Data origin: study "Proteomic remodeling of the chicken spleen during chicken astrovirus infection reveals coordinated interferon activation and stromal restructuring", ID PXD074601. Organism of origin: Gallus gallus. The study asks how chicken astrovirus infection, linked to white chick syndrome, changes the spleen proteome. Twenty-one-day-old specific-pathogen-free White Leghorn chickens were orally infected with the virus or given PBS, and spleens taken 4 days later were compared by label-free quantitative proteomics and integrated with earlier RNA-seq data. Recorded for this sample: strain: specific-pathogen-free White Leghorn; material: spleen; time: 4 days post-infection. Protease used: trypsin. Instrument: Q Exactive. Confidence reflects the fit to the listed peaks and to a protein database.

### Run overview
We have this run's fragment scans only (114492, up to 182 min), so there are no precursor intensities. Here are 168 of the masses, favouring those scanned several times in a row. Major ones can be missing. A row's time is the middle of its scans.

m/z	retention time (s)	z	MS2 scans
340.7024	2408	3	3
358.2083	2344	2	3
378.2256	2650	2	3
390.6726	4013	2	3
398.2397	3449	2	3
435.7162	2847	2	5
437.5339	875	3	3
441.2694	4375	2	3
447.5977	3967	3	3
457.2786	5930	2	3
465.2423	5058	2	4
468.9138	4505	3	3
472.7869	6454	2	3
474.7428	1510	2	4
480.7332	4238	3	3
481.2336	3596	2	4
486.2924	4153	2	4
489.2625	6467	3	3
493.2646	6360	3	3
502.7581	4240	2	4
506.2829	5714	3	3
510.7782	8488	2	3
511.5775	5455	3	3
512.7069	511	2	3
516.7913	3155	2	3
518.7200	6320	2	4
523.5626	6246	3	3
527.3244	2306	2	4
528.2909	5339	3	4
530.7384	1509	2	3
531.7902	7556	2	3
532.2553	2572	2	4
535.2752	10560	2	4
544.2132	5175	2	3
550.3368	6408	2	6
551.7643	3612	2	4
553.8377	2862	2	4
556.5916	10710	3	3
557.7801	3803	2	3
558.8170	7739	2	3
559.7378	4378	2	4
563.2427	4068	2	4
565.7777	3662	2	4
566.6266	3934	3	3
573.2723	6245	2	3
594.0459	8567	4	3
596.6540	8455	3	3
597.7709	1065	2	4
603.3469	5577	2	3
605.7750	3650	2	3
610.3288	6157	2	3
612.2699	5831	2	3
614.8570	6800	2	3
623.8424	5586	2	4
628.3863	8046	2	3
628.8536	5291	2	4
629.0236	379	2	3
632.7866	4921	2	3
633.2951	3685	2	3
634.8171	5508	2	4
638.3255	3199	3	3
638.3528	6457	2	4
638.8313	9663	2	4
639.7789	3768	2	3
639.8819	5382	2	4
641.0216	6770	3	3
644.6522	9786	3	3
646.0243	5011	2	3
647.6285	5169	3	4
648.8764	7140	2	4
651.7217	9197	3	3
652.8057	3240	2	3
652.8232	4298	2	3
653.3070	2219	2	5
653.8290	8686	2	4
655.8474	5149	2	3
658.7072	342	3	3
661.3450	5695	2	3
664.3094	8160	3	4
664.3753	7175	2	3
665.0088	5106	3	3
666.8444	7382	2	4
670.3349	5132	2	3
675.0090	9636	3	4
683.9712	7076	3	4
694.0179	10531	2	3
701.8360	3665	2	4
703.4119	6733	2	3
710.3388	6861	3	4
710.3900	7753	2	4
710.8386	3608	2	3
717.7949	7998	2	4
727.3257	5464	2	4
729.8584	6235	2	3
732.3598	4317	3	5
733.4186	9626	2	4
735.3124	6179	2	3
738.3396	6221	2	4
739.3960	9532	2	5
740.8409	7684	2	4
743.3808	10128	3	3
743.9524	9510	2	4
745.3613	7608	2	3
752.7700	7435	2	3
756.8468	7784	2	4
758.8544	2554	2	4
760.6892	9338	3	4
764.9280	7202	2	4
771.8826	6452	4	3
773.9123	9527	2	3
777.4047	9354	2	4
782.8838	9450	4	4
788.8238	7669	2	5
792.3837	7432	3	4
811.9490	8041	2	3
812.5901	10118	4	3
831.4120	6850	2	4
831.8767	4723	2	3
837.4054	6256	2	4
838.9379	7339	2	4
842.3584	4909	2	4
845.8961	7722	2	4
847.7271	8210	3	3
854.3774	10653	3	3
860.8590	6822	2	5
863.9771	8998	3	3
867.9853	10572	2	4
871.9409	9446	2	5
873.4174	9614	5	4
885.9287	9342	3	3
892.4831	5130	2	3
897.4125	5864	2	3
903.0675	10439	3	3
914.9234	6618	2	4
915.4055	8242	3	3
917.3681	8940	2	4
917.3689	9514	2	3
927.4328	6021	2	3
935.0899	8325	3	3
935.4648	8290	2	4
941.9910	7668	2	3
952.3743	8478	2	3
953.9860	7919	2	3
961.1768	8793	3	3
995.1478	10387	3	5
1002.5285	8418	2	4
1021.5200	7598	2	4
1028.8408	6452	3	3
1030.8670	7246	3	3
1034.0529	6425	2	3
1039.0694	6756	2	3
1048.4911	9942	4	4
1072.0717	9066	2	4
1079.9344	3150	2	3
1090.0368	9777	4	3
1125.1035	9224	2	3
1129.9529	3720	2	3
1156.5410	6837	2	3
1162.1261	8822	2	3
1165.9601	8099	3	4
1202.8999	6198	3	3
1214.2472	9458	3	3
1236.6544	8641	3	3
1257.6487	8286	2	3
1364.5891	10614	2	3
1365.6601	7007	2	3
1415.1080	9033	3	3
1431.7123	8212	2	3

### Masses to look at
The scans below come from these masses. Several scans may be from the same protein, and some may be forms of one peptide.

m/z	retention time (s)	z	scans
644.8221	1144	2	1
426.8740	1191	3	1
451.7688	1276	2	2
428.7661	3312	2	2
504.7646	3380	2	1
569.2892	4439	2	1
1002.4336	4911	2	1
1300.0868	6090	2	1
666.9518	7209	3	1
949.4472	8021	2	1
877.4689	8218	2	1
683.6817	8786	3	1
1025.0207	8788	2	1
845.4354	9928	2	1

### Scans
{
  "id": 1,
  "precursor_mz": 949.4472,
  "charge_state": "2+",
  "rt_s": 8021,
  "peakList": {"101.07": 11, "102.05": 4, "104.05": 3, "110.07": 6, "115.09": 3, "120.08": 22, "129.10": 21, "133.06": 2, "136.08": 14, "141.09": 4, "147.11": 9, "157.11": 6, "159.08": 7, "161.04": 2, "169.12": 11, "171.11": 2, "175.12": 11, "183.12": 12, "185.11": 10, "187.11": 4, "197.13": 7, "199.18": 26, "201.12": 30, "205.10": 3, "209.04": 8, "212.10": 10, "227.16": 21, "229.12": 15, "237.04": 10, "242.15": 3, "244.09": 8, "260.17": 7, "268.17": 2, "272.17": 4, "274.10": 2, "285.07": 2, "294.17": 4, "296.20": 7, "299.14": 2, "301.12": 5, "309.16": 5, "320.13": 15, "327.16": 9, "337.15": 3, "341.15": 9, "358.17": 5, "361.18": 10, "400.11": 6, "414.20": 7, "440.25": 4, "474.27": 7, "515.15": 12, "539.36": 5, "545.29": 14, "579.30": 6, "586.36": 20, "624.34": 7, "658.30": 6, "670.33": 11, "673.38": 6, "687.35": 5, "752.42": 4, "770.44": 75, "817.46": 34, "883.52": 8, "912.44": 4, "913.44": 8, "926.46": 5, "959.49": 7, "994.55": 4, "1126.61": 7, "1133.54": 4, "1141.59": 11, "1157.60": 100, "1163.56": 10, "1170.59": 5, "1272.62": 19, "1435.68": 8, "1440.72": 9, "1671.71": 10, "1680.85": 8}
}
Top hit: LLSC(+45.99)YDPNEPVFLGER
ID confidence: near certain, 99%
Close rivals: n/a
Peak identities: 120.08 is imm F, 136.08 is imm Y, 175.12 is y1+, 199.18 is a2+, 296.20 is b3-H2O+, 341.15 is internal-PNE, 361.18 is y3+, 474.27 is y4+, 579.30 is y10++, 817.46 is y7+, 1157.60 is y10+, 1272.62 is y11+, 1435.68 is y12+, 1671.71 is y14+

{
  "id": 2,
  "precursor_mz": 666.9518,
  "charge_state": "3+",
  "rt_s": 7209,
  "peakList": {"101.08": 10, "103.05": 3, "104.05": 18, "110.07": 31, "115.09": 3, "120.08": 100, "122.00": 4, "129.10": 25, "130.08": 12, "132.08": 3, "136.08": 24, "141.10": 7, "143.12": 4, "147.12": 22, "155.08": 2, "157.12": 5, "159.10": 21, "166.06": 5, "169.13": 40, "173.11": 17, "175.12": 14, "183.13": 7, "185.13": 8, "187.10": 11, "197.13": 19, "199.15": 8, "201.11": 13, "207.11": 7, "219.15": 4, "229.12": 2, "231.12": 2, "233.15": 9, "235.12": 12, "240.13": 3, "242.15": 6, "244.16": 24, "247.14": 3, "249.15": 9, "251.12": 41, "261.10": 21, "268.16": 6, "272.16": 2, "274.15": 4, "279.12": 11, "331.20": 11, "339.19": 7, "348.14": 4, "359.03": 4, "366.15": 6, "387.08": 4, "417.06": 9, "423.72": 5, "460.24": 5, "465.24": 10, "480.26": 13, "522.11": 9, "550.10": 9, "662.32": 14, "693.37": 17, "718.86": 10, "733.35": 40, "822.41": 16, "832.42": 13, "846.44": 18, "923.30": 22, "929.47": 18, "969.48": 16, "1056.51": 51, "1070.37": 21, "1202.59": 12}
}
Top hit: C(+45.99)C(+45.99)NHPYLFPVAAMESPK
ID confidence: near certain, 99%
Close rivals: n/a
Peak identities: 104.05 is imm M, 110.07 is imm H, 120.08 is imm F, 136.08 is imm Y, 242.15 is internal-VAA, 268.16 is internal-PVA, 331.20 is y3+, 460.24 is y4+, 465.24 is y9++, 550.10 is b4+, 662.32 is y6+, 733.35 is y7+, 832.42 is y8+, 923.30 is b7+, 929.47 is y9+, 1070.37 is b8+

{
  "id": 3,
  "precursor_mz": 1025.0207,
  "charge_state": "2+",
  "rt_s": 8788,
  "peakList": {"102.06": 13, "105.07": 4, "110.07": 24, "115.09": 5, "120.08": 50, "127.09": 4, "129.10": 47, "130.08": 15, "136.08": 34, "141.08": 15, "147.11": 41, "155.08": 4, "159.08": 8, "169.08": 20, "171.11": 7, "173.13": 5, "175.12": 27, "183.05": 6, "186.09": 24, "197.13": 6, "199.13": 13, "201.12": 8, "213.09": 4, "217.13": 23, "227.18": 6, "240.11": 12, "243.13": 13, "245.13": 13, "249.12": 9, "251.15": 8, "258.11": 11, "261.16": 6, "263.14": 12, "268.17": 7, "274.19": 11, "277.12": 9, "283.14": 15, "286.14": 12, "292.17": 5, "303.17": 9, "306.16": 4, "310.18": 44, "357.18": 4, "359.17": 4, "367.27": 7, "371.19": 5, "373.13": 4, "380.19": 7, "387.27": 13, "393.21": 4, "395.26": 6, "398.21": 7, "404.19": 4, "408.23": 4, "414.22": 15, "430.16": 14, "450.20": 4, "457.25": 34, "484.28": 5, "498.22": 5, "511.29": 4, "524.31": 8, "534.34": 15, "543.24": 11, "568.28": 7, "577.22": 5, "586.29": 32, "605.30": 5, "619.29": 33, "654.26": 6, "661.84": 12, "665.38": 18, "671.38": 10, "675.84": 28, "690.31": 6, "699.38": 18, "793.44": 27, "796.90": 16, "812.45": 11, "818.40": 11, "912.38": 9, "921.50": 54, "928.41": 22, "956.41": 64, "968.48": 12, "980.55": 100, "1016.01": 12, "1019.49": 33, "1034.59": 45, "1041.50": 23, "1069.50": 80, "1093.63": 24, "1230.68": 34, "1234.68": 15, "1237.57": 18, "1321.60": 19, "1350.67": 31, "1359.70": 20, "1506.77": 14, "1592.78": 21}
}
Top hit: IGDQEFEHLPALLEFYK
ID confidence: near certain, 99%
Close rivals: n/a
Peak identities: 102.06 is imm E, 110.07 is imm H, 120.08 is imm F, 136.08 is imm Y, 147.11 is y1+, 171.11 is b2+, 227.18 is internal-LL, 243.13 is internal-LE, 249.12 is internal-EF-CO, 251.15 is internal-HL, 258.11 is internal-QE, 277.12 is internal-EF, 286.14 is b3+, 292.17 is y2-H2O+, 310.18 is y2+, 373.13 is internal-DQE, 380.19 is internal-EHL, 395.26 is internal-LPAL, 457.25 is y3+, 524.31 is internal-PALLE, 543.24 is b5+, 568.28 is y4-H2O+, 586.29 is y4+, 619.29 is b11++, 671.38 is y11-H2O++, 675.84 is b12++, 690.31 is b6+, 699.38 is y5+, 796.90 is b14++, 812.45 is y6+, 956.41 is b8+, 968.48 is y16++, 980.55 is y8+, 1016.01 is precursor-H2O++, 1041.50 is a9+, 1069.50 is b9+, 1093.63 is y9+, 1230.68 is y10+, 1237.57 is b11+, 1350.67 is b12+, 1592.78 is b14+

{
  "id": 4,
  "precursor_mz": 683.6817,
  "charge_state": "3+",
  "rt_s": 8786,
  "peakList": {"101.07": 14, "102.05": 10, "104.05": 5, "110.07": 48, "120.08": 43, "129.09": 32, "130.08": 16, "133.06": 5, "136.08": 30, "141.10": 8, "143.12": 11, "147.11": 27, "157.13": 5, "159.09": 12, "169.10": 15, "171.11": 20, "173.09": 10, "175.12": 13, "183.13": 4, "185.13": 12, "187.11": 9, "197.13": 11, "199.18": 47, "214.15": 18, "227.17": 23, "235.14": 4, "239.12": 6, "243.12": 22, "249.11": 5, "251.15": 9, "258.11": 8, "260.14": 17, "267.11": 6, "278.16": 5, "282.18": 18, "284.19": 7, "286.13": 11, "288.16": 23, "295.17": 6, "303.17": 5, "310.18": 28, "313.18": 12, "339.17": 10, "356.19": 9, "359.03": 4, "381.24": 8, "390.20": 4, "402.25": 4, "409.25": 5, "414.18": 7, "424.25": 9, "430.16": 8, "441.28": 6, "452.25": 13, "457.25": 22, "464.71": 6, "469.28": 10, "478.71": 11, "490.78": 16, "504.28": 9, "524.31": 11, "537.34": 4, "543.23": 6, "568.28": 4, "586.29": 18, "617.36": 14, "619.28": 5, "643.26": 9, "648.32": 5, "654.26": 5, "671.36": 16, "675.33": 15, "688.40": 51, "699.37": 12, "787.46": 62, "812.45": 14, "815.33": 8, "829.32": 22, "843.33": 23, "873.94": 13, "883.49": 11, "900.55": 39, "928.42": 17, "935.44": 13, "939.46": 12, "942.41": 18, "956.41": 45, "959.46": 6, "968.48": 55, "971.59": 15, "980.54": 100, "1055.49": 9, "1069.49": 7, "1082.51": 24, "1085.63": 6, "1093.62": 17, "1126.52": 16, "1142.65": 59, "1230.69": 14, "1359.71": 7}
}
The same neutral mass as scan 3, at another charge and at about the same time. Shared peaks include scan 3's y3+, y4+, y5+, y6+, y8+, y9+, y10+ and y16++.
Top hit: IGDQEFEHLPALLEFYK
ID confidence: near certain, 99%
Close rivals: n/a
Peak identities: 101.07 is imm Q, 102.05 is imm E, 110.07 is imm H, 120.08 is imm F, 136.08 is imm Y, 143.12 is a2+, 147.11 is y1+, 171.11 is b2+, 282.18 is internal-LPA, 286.13 is b3+, 310.18 is y2+, 390.20 is internal-LEF, 414.18 is internal-FEH, 430.16 is internal-GDQE, 457.25 is y3+, 478.71 is b8++, 490.78 is y8++, 524.31 is internal-PALLE, 568.28 is y4-H2O+, 586.29 is y4+, 671.36 is y11-H2O++, 699.37 is y5+, 812.45 is y6+, 873.94 is y14-NH3++, 883.49 is y7+, 928.42 is a8+, 956.41 is b8+, 968.48 is y16++, 980.54 is y8+, 1069.49 is b9+, 1093.62 is y9+, 1230.69 is y10+

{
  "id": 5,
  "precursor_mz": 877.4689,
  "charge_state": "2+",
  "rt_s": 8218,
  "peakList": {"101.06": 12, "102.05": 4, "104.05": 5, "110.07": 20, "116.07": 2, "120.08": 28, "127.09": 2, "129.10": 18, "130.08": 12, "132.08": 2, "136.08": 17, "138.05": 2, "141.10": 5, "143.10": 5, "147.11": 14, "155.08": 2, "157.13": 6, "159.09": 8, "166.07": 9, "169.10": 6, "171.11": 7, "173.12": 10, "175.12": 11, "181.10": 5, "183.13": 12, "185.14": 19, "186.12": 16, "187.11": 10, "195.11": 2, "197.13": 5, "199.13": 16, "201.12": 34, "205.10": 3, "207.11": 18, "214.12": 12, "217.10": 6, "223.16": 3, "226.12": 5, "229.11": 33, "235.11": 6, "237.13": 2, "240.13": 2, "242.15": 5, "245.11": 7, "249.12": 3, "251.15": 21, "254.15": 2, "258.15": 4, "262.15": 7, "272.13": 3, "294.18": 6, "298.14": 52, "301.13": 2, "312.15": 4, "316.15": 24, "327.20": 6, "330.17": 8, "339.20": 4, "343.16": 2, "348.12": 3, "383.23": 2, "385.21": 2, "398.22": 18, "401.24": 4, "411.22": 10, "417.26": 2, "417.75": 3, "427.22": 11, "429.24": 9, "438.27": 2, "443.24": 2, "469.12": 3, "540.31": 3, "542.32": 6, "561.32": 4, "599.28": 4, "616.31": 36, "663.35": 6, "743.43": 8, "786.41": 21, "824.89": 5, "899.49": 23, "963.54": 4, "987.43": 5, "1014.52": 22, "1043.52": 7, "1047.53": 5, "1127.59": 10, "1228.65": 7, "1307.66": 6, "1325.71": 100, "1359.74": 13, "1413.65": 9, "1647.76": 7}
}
Top hit: DISIPTIDLGIPNTER
ID confidence: near certain, 99%
Close rivals: n/a
Peak identities: 102.05 is imm E, 175.12 is y1+, 201.12 is a2+, 298.14 is b3-H2O+, 312.15 is internal-TID-H2O, 316.15 is b3+, 330.17 is internal-TID, 401.24 is a4+, 411.22 is b4-H2O+, 427.22 is internal-PTID, 429.24 is b4+, 540.31 is internal-PTIDL, 599.28 is y5-NH3+, 616.31 is y5+, 663.35 is y12++, 786.41 is y7+, 899.49 is y8+, 1014.52 is y9+, 1127.59 is y10+, 1228.65 is y11+, 1325.71 is y12+

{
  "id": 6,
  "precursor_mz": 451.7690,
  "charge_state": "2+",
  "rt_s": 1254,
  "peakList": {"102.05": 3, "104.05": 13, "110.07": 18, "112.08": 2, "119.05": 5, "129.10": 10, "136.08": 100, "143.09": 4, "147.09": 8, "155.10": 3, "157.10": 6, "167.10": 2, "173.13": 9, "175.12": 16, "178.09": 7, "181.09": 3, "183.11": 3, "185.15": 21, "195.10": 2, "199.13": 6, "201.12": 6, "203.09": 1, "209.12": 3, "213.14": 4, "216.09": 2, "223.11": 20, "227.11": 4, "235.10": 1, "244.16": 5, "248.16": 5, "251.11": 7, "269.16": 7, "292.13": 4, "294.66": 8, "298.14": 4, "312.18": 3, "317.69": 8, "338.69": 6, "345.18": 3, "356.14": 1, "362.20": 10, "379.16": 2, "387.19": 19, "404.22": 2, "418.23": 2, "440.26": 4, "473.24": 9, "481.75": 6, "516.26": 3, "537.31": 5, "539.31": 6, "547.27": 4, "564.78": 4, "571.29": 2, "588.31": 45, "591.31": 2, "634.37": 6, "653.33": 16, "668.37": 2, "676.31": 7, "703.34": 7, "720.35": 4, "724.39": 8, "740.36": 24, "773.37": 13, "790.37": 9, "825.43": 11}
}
Top hit: no confident match

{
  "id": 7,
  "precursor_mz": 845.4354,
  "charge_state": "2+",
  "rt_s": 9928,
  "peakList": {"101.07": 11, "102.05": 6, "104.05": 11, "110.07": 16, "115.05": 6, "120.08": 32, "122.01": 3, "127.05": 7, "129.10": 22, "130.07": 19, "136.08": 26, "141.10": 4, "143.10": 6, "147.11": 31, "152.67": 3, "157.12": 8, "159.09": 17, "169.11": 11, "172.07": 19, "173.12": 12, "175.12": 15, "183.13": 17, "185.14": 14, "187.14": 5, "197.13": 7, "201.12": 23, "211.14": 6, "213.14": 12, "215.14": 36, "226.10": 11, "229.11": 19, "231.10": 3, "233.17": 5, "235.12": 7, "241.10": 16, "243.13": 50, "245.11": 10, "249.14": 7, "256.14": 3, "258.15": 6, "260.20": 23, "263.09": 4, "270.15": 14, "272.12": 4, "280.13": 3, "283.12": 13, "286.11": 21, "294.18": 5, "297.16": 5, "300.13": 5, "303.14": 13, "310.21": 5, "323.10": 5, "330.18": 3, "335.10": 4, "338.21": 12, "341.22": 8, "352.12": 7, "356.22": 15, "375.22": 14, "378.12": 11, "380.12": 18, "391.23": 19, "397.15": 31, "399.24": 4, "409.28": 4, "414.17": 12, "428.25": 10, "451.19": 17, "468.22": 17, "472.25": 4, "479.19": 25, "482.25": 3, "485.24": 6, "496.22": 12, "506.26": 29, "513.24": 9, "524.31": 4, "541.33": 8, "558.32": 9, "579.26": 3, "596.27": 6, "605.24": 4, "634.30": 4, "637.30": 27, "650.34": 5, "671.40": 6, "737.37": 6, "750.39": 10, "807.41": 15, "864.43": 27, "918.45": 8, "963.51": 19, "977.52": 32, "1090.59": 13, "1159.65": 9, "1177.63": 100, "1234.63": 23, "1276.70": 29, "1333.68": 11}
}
Top hit: GGGNQVSLLNIMMDLK
ID confidence: near certain, 99%
Close rivals: n/a
Peak identities: 101.07 is imm Q, 104.05 is imm M, 115.05 is b2+, 129.10 is y1-H2O+, 147.11 is y1+, 172.07 is b3+, 260.20 is y2+, 286.11 is b4+, 300.13 is internal-GNQ, 341.22 is internal-LLN, 375.22 is y3+, 378.12 is internal-MMD, 414.17 is b5+, 428.25 is internal-QVSL, 496.22 is b6-NH3+, 506.26 is y4+, 513.24 is b6+, 637.30 is y5+, 750.39 is y6+, 864.43 is y7+, 977.52 is y8+, 1090.59 is y9+, 1177.63 is y10+, 1276.70 is y11+
Probably mixed in: EILVGDVGVTVTDPFK, 2+, precursor 844.96. Ions: 294.18 is y2+, 356.22 is b3+, 391.23 is y3+, 963.51 is y9+, 1234.63 is y12+

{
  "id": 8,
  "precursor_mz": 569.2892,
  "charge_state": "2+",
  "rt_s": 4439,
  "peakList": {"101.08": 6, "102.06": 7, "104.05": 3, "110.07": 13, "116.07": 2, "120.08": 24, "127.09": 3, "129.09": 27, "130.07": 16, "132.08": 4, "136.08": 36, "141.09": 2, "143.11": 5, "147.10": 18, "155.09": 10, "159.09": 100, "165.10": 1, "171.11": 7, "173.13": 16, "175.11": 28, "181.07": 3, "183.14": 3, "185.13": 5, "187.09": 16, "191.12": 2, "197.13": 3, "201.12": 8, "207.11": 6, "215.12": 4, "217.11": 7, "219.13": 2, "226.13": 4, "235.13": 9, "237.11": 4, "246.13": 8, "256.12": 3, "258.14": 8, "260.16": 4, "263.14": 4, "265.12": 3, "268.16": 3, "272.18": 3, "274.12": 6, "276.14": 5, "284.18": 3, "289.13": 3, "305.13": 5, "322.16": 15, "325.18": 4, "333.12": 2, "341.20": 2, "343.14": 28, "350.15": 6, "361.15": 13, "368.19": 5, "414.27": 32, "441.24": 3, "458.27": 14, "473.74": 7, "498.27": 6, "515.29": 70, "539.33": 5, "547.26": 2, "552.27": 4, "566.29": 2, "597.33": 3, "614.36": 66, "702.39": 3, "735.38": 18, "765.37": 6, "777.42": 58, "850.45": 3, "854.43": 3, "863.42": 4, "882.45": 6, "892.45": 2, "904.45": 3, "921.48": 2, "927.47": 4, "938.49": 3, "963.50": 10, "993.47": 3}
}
Top hit: SSWYVGPVSR
ID confidence: near certain, 99%
Close rivals: n/a
Peak identities: 136.08 is imm Y, 159.09 is imm W, 197.13 is internal-PV, 263.14 is internal-YV, 274.12 is internal-SW, 322.16 is internal-WY-CO, 343.14 is b3-H2O+, 350.15 is internal-WY, 361.15 is b3+, 441.24 is y4-NH3+, 458.27 is y4+, 473.74 is y8-NH3++, 498.27 is y5-NH3+, 515.29 is y5+, 614.36 is y6+, 777.42 is y7+, 963.50 is y8+

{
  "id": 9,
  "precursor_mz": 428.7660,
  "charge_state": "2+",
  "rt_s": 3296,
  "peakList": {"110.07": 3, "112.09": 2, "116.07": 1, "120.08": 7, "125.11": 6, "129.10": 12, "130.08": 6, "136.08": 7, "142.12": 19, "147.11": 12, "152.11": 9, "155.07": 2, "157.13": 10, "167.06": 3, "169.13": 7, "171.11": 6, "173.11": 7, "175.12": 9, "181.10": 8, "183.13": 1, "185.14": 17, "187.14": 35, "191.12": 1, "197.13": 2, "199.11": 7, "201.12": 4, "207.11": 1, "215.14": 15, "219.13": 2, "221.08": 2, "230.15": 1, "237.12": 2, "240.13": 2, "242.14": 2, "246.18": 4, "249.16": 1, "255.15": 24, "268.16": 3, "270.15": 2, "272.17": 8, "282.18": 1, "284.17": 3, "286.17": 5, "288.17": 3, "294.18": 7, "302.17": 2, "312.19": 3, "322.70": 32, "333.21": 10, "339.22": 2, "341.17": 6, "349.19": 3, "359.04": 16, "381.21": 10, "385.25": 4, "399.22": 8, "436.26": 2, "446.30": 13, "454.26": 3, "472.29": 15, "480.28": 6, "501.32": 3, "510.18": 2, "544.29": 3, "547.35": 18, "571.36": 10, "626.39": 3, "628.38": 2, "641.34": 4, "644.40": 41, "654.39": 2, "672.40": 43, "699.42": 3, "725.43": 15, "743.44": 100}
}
Top hit: ALTVSLPR
ID confidence: very likely, 95%
Close rivals: n/a
Peak identities: 112.09 is imm R-NH3, 157.13 is a2+, 175.12 is y1+, 255.15 is y2-NH3+, 272.17 is y2+, 286.17 is b3+, 385.25 is b4+, 454.26 is b5-H2O+, 472.29 is y4+, 571.36 is y5+, 654.39 is y6-H2O+, 672.40 is y6+

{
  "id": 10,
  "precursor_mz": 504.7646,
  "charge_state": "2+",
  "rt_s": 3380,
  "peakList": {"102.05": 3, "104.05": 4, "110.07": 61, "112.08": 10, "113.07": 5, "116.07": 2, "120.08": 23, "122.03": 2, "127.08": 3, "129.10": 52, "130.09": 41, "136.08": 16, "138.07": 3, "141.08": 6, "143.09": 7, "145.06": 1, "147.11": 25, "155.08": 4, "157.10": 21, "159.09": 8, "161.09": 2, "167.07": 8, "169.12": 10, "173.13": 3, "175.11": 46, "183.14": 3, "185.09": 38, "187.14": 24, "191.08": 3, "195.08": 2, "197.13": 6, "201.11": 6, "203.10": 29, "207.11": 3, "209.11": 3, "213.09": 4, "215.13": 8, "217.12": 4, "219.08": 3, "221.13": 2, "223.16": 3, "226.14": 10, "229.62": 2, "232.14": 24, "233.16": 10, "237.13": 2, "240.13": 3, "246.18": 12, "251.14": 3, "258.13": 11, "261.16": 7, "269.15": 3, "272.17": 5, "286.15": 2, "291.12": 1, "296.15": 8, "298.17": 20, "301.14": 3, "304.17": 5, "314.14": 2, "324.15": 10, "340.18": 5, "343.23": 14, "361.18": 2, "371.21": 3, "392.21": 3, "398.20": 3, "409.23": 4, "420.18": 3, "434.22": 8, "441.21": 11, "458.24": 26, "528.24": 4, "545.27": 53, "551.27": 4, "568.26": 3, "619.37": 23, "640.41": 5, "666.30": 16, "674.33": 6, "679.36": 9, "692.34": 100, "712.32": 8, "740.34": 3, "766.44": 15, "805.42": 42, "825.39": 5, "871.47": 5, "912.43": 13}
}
Top hit: TTIFSPEGR via the M+1 peak
ID confidence: very likely, 90%
Close rivals: n/a
Peak identities: 102.05 is imm E, 120.08 is imm F, 185.09 is b2-H2O+, 203.10 is b2+, 229.62 is y4++, 232.14 is y2+, 298.17 is b3-H2O+, 314.14 is internal-SPE, 361.18 is y3+, 441.21 is y4-NH3+, 458.24 is y4+, 528.24 is y5-NH3+, 545.27 is y5+, 674.33 is y6-H2O+, 692.34 is y6+, 805.42 is y7+
Probably mixed in: HWNIDPVK, 2+, precursor 504.77. Ions: 147.11 is y1+, 246.18 is y2+, 324.15 is b2+, 343.23 is y3+, 551.27 is b4+, 666.30 is b5+, 871.47 is y7+

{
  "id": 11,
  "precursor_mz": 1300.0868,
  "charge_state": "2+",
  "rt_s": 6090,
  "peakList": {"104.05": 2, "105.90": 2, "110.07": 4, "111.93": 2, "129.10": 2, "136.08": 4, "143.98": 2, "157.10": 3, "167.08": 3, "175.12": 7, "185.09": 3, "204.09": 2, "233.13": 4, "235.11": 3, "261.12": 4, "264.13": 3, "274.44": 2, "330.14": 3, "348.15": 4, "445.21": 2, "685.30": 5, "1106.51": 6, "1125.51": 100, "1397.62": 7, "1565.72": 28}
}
Top hit: YPSPPMGSGSAPAMSAAEENVEYVR via the M+2 peak
ID confidence: very likely, 90%
Close rivals: n/a
Peak identities: 104.05 is imm M, 136.08 is imm Y, 157.10 is internal-PS-CO, 167.08 is internal-PS-H2O, 175.12 is y1+, 185.09 is internal-PS, 233.13 is a2+, 261.12 is b2+, 330.14 is b3-H2O+, 348.15 is b3+, 445.21 is b4+, 1125.51 is y22++, 1565.72 is y14+

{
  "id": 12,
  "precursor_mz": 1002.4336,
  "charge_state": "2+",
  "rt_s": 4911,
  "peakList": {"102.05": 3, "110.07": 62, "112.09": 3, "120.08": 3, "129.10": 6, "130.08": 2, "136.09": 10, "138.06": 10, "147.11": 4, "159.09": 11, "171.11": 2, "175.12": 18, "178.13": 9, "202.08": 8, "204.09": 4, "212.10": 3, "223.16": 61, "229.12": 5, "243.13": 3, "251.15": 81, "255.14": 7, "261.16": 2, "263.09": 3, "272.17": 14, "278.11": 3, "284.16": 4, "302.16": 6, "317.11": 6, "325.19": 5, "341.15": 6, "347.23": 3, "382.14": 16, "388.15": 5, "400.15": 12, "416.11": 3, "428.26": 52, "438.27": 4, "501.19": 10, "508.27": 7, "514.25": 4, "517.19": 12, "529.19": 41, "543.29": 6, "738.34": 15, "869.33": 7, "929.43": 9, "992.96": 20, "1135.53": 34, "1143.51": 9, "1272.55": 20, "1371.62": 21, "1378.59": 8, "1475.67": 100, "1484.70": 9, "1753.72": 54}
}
Top hit: HLC(+45.99)EPGADGSETFADGVPR
ID confidence: very likely, 90%
Close rivals: n/a
Peak identities: 102.05 is imm E, 110.07 is imm H, 112.09 is imm R-NH3, 120.08 is imm F, 175.12 is y1+, 223.16 is a2+, 251.15 is b2+, 255.14 is y2-NH3+, 263.09 is internal-LC(+45.99), 272.17 is y2+, 382.14 is b3-H2O+, 400.15 is b3+, 428.26 is y4+, 501.19 is a4+, 529.19 is b4+, 543.29 is y5+, 738.34 is y15++, 869.33 is b8+, 1135.53 is y11+, 1475.67 is y15+, 1753.72 is y17+

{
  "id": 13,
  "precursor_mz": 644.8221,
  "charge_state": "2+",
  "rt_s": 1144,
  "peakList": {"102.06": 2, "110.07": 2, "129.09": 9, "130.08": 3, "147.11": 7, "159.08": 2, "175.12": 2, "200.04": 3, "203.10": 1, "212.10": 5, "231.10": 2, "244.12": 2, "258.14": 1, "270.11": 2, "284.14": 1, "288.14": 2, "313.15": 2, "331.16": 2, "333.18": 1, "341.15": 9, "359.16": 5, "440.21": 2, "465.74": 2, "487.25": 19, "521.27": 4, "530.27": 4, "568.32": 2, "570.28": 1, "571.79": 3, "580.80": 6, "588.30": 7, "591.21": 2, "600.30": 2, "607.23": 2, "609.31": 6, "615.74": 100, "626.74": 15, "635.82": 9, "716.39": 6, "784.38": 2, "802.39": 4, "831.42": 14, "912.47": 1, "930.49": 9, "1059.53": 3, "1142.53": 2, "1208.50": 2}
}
Top hit: AGTEVDKTPGGEK
ID confidence: near certain, 99%
Close rivals: n/a
Peak identities: 102.06 is imm E, 159.08 is internal-GT, 203.10 is internal-TE-CO, 212.10 is b3-H2O+, 231.10 is internal-TE, 258.14 is y2-H2O+, 313.15 is internal-TPGG, 331.16 is a4+, 333.18 is y3+, 341.15 is b4-H2O+, 359.16 is b4+, 440.21 is b5-H2O+, 487.25 is y5+, 521.27 is y10-H2O++, 530.27 is y10++, 570.28 is y6-H2O+, 571.79 is y11-H2O++, 580.80 is y11++, 588.30 is y6+, 600.30 is y12-H2O++, 609.31 is y12++, 635.82 is precursor-H2O++, 716.39 is y7+, 784.38 is b8-H2O+, 802.39 is b8+, 831.42 is y8+, 930.49 is y9+, 1059.53 is y10+, 1142.53 is b12+

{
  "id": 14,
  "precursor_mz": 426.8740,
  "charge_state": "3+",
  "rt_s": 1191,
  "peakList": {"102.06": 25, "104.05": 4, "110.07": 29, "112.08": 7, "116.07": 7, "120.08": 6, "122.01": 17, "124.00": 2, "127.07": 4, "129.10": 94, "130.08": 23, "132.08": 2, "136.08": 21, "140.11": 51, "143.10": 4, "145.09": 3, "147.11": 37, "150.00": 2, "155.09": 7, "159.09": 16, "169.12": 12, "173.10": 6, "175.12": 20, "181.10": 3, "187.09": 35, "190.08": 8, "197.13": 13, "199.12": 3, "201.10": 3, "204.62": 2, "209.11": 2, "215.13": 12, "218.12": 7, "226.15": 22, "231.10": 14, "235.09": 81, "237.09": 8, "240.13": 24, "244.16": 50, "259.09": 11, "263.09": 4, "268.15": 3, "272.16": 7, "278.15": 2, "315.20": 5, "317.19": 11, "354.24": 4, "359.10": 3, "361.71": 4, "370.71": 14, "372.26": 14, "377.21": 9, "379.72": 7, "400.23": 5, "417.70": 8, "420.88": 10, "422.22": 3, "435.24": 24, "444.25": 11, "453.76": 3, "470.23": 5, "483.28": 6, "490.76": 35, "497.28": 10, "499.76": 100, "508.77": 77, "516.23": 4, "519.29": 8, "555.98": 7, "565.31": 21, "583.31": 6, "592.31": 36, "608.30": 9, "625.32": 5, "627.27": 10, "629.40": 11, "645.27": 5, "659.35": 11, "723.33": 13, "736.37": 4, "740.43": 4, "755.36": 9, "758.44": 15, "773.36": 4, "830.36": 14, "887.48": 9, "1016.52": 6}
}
Top hit: C(+45.99)IEEEKEKPK
ID confidence: near certain, 99%
Close rivals: n/a
Peak identities: 102.06 is imm E, 122.01 is a1+, 130.08 is y1-NH3+, 147.11 is y1+, 231.10 is internal-EE-CO, 235.09 is a2+, 244.16 is y2+, 259.09 is internal-EE, 263.09 is b2+, 315.20 is y5++, 370.71 is y6-H2O++, 372.26 is y3+, 377.21 is y9+++, 379.72 is y6++, 435.24 is y7-H2O++, 444.25 is y7++, 483.28 is y4-H2O+, 499.76 is y8-H2O++, 508.77 is y8++, 516.23 is internal-EEEK, 565.31 is y9++, 629.40 is y5+, 740.43 is y6-H2O+, 758.44 is y6+, 887.48 is y7+, 1016.52 is y8+

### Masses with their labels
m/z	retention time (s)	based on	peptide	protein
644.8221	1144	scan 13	AGTEVDKTPGGEK	a variant or close relative of Chromodomain helicase DNA binding protein 3 (A0A8V0X6P8)
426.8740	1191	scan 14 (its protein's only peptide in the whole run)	C(+45.99)IEEEKEKPK	AIG1 (rests on one peptide)
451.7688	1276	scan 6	unlabelled	-
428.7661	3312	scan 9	ALTVSLPR	Phospholipase A2 (A0A8V0ZEQ6)
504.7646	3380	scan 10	TTIFSPEGR via the M+1 peak	-
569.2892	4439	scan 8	SSWYVGPVSR	CRKL
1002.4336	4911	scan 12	HLC(+45.99)EPGADGSETFADGVPR	Chromodomain helicase DNA binding protein 3 (A0A8V0X6P8)
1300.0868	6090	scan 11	YPSPPMGSGSAPAMSAAEENVEYVR via the M+2 peak	CRKL
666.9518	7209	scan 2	C(+45.99)C(+45.99)NHPYLFPVAAMESPK	Chromodomain helicase DNA binding protein 3 (A0A8V0X6P8)
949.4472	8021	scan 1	LLSC(+45.99)YDPNEPVFLGER	B3GLCT
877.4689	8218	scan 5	DISIPTIDLGIPNTER	B3GLCT
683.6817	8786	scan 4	IGDQEFEHLPALLEFYK	CRKL
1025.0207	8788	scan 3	IGDQEFEHLPALLEFYK	CRKL
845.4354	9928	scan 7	GGGNQVSLLNIMMDLK	Chromodomain helicase DNA binding protein 3 (A0A8V0X6P8)

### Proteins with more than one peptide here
- Scans 1 and 5: 2 peptides of Beta-1,3-glucosyltransferase (B3GLCT, A0A8V0XWD7). These scans cover residues 320-335 and 376-391 of its 512 residues.
- Scans 2, 7, 12 and 13: 4 peptides of Chromodomain helicase DNA binding protein 3 (LOC107050721, A0A8V0X6P8) or of its close relatives.
- Scans 3, 4, 8 and 11: 3 peptides of Crk-like protein (CRKL, A0A8V1ACY3). These scans cover residues 13-22, 74-90 and 106-130 of its 303 residues.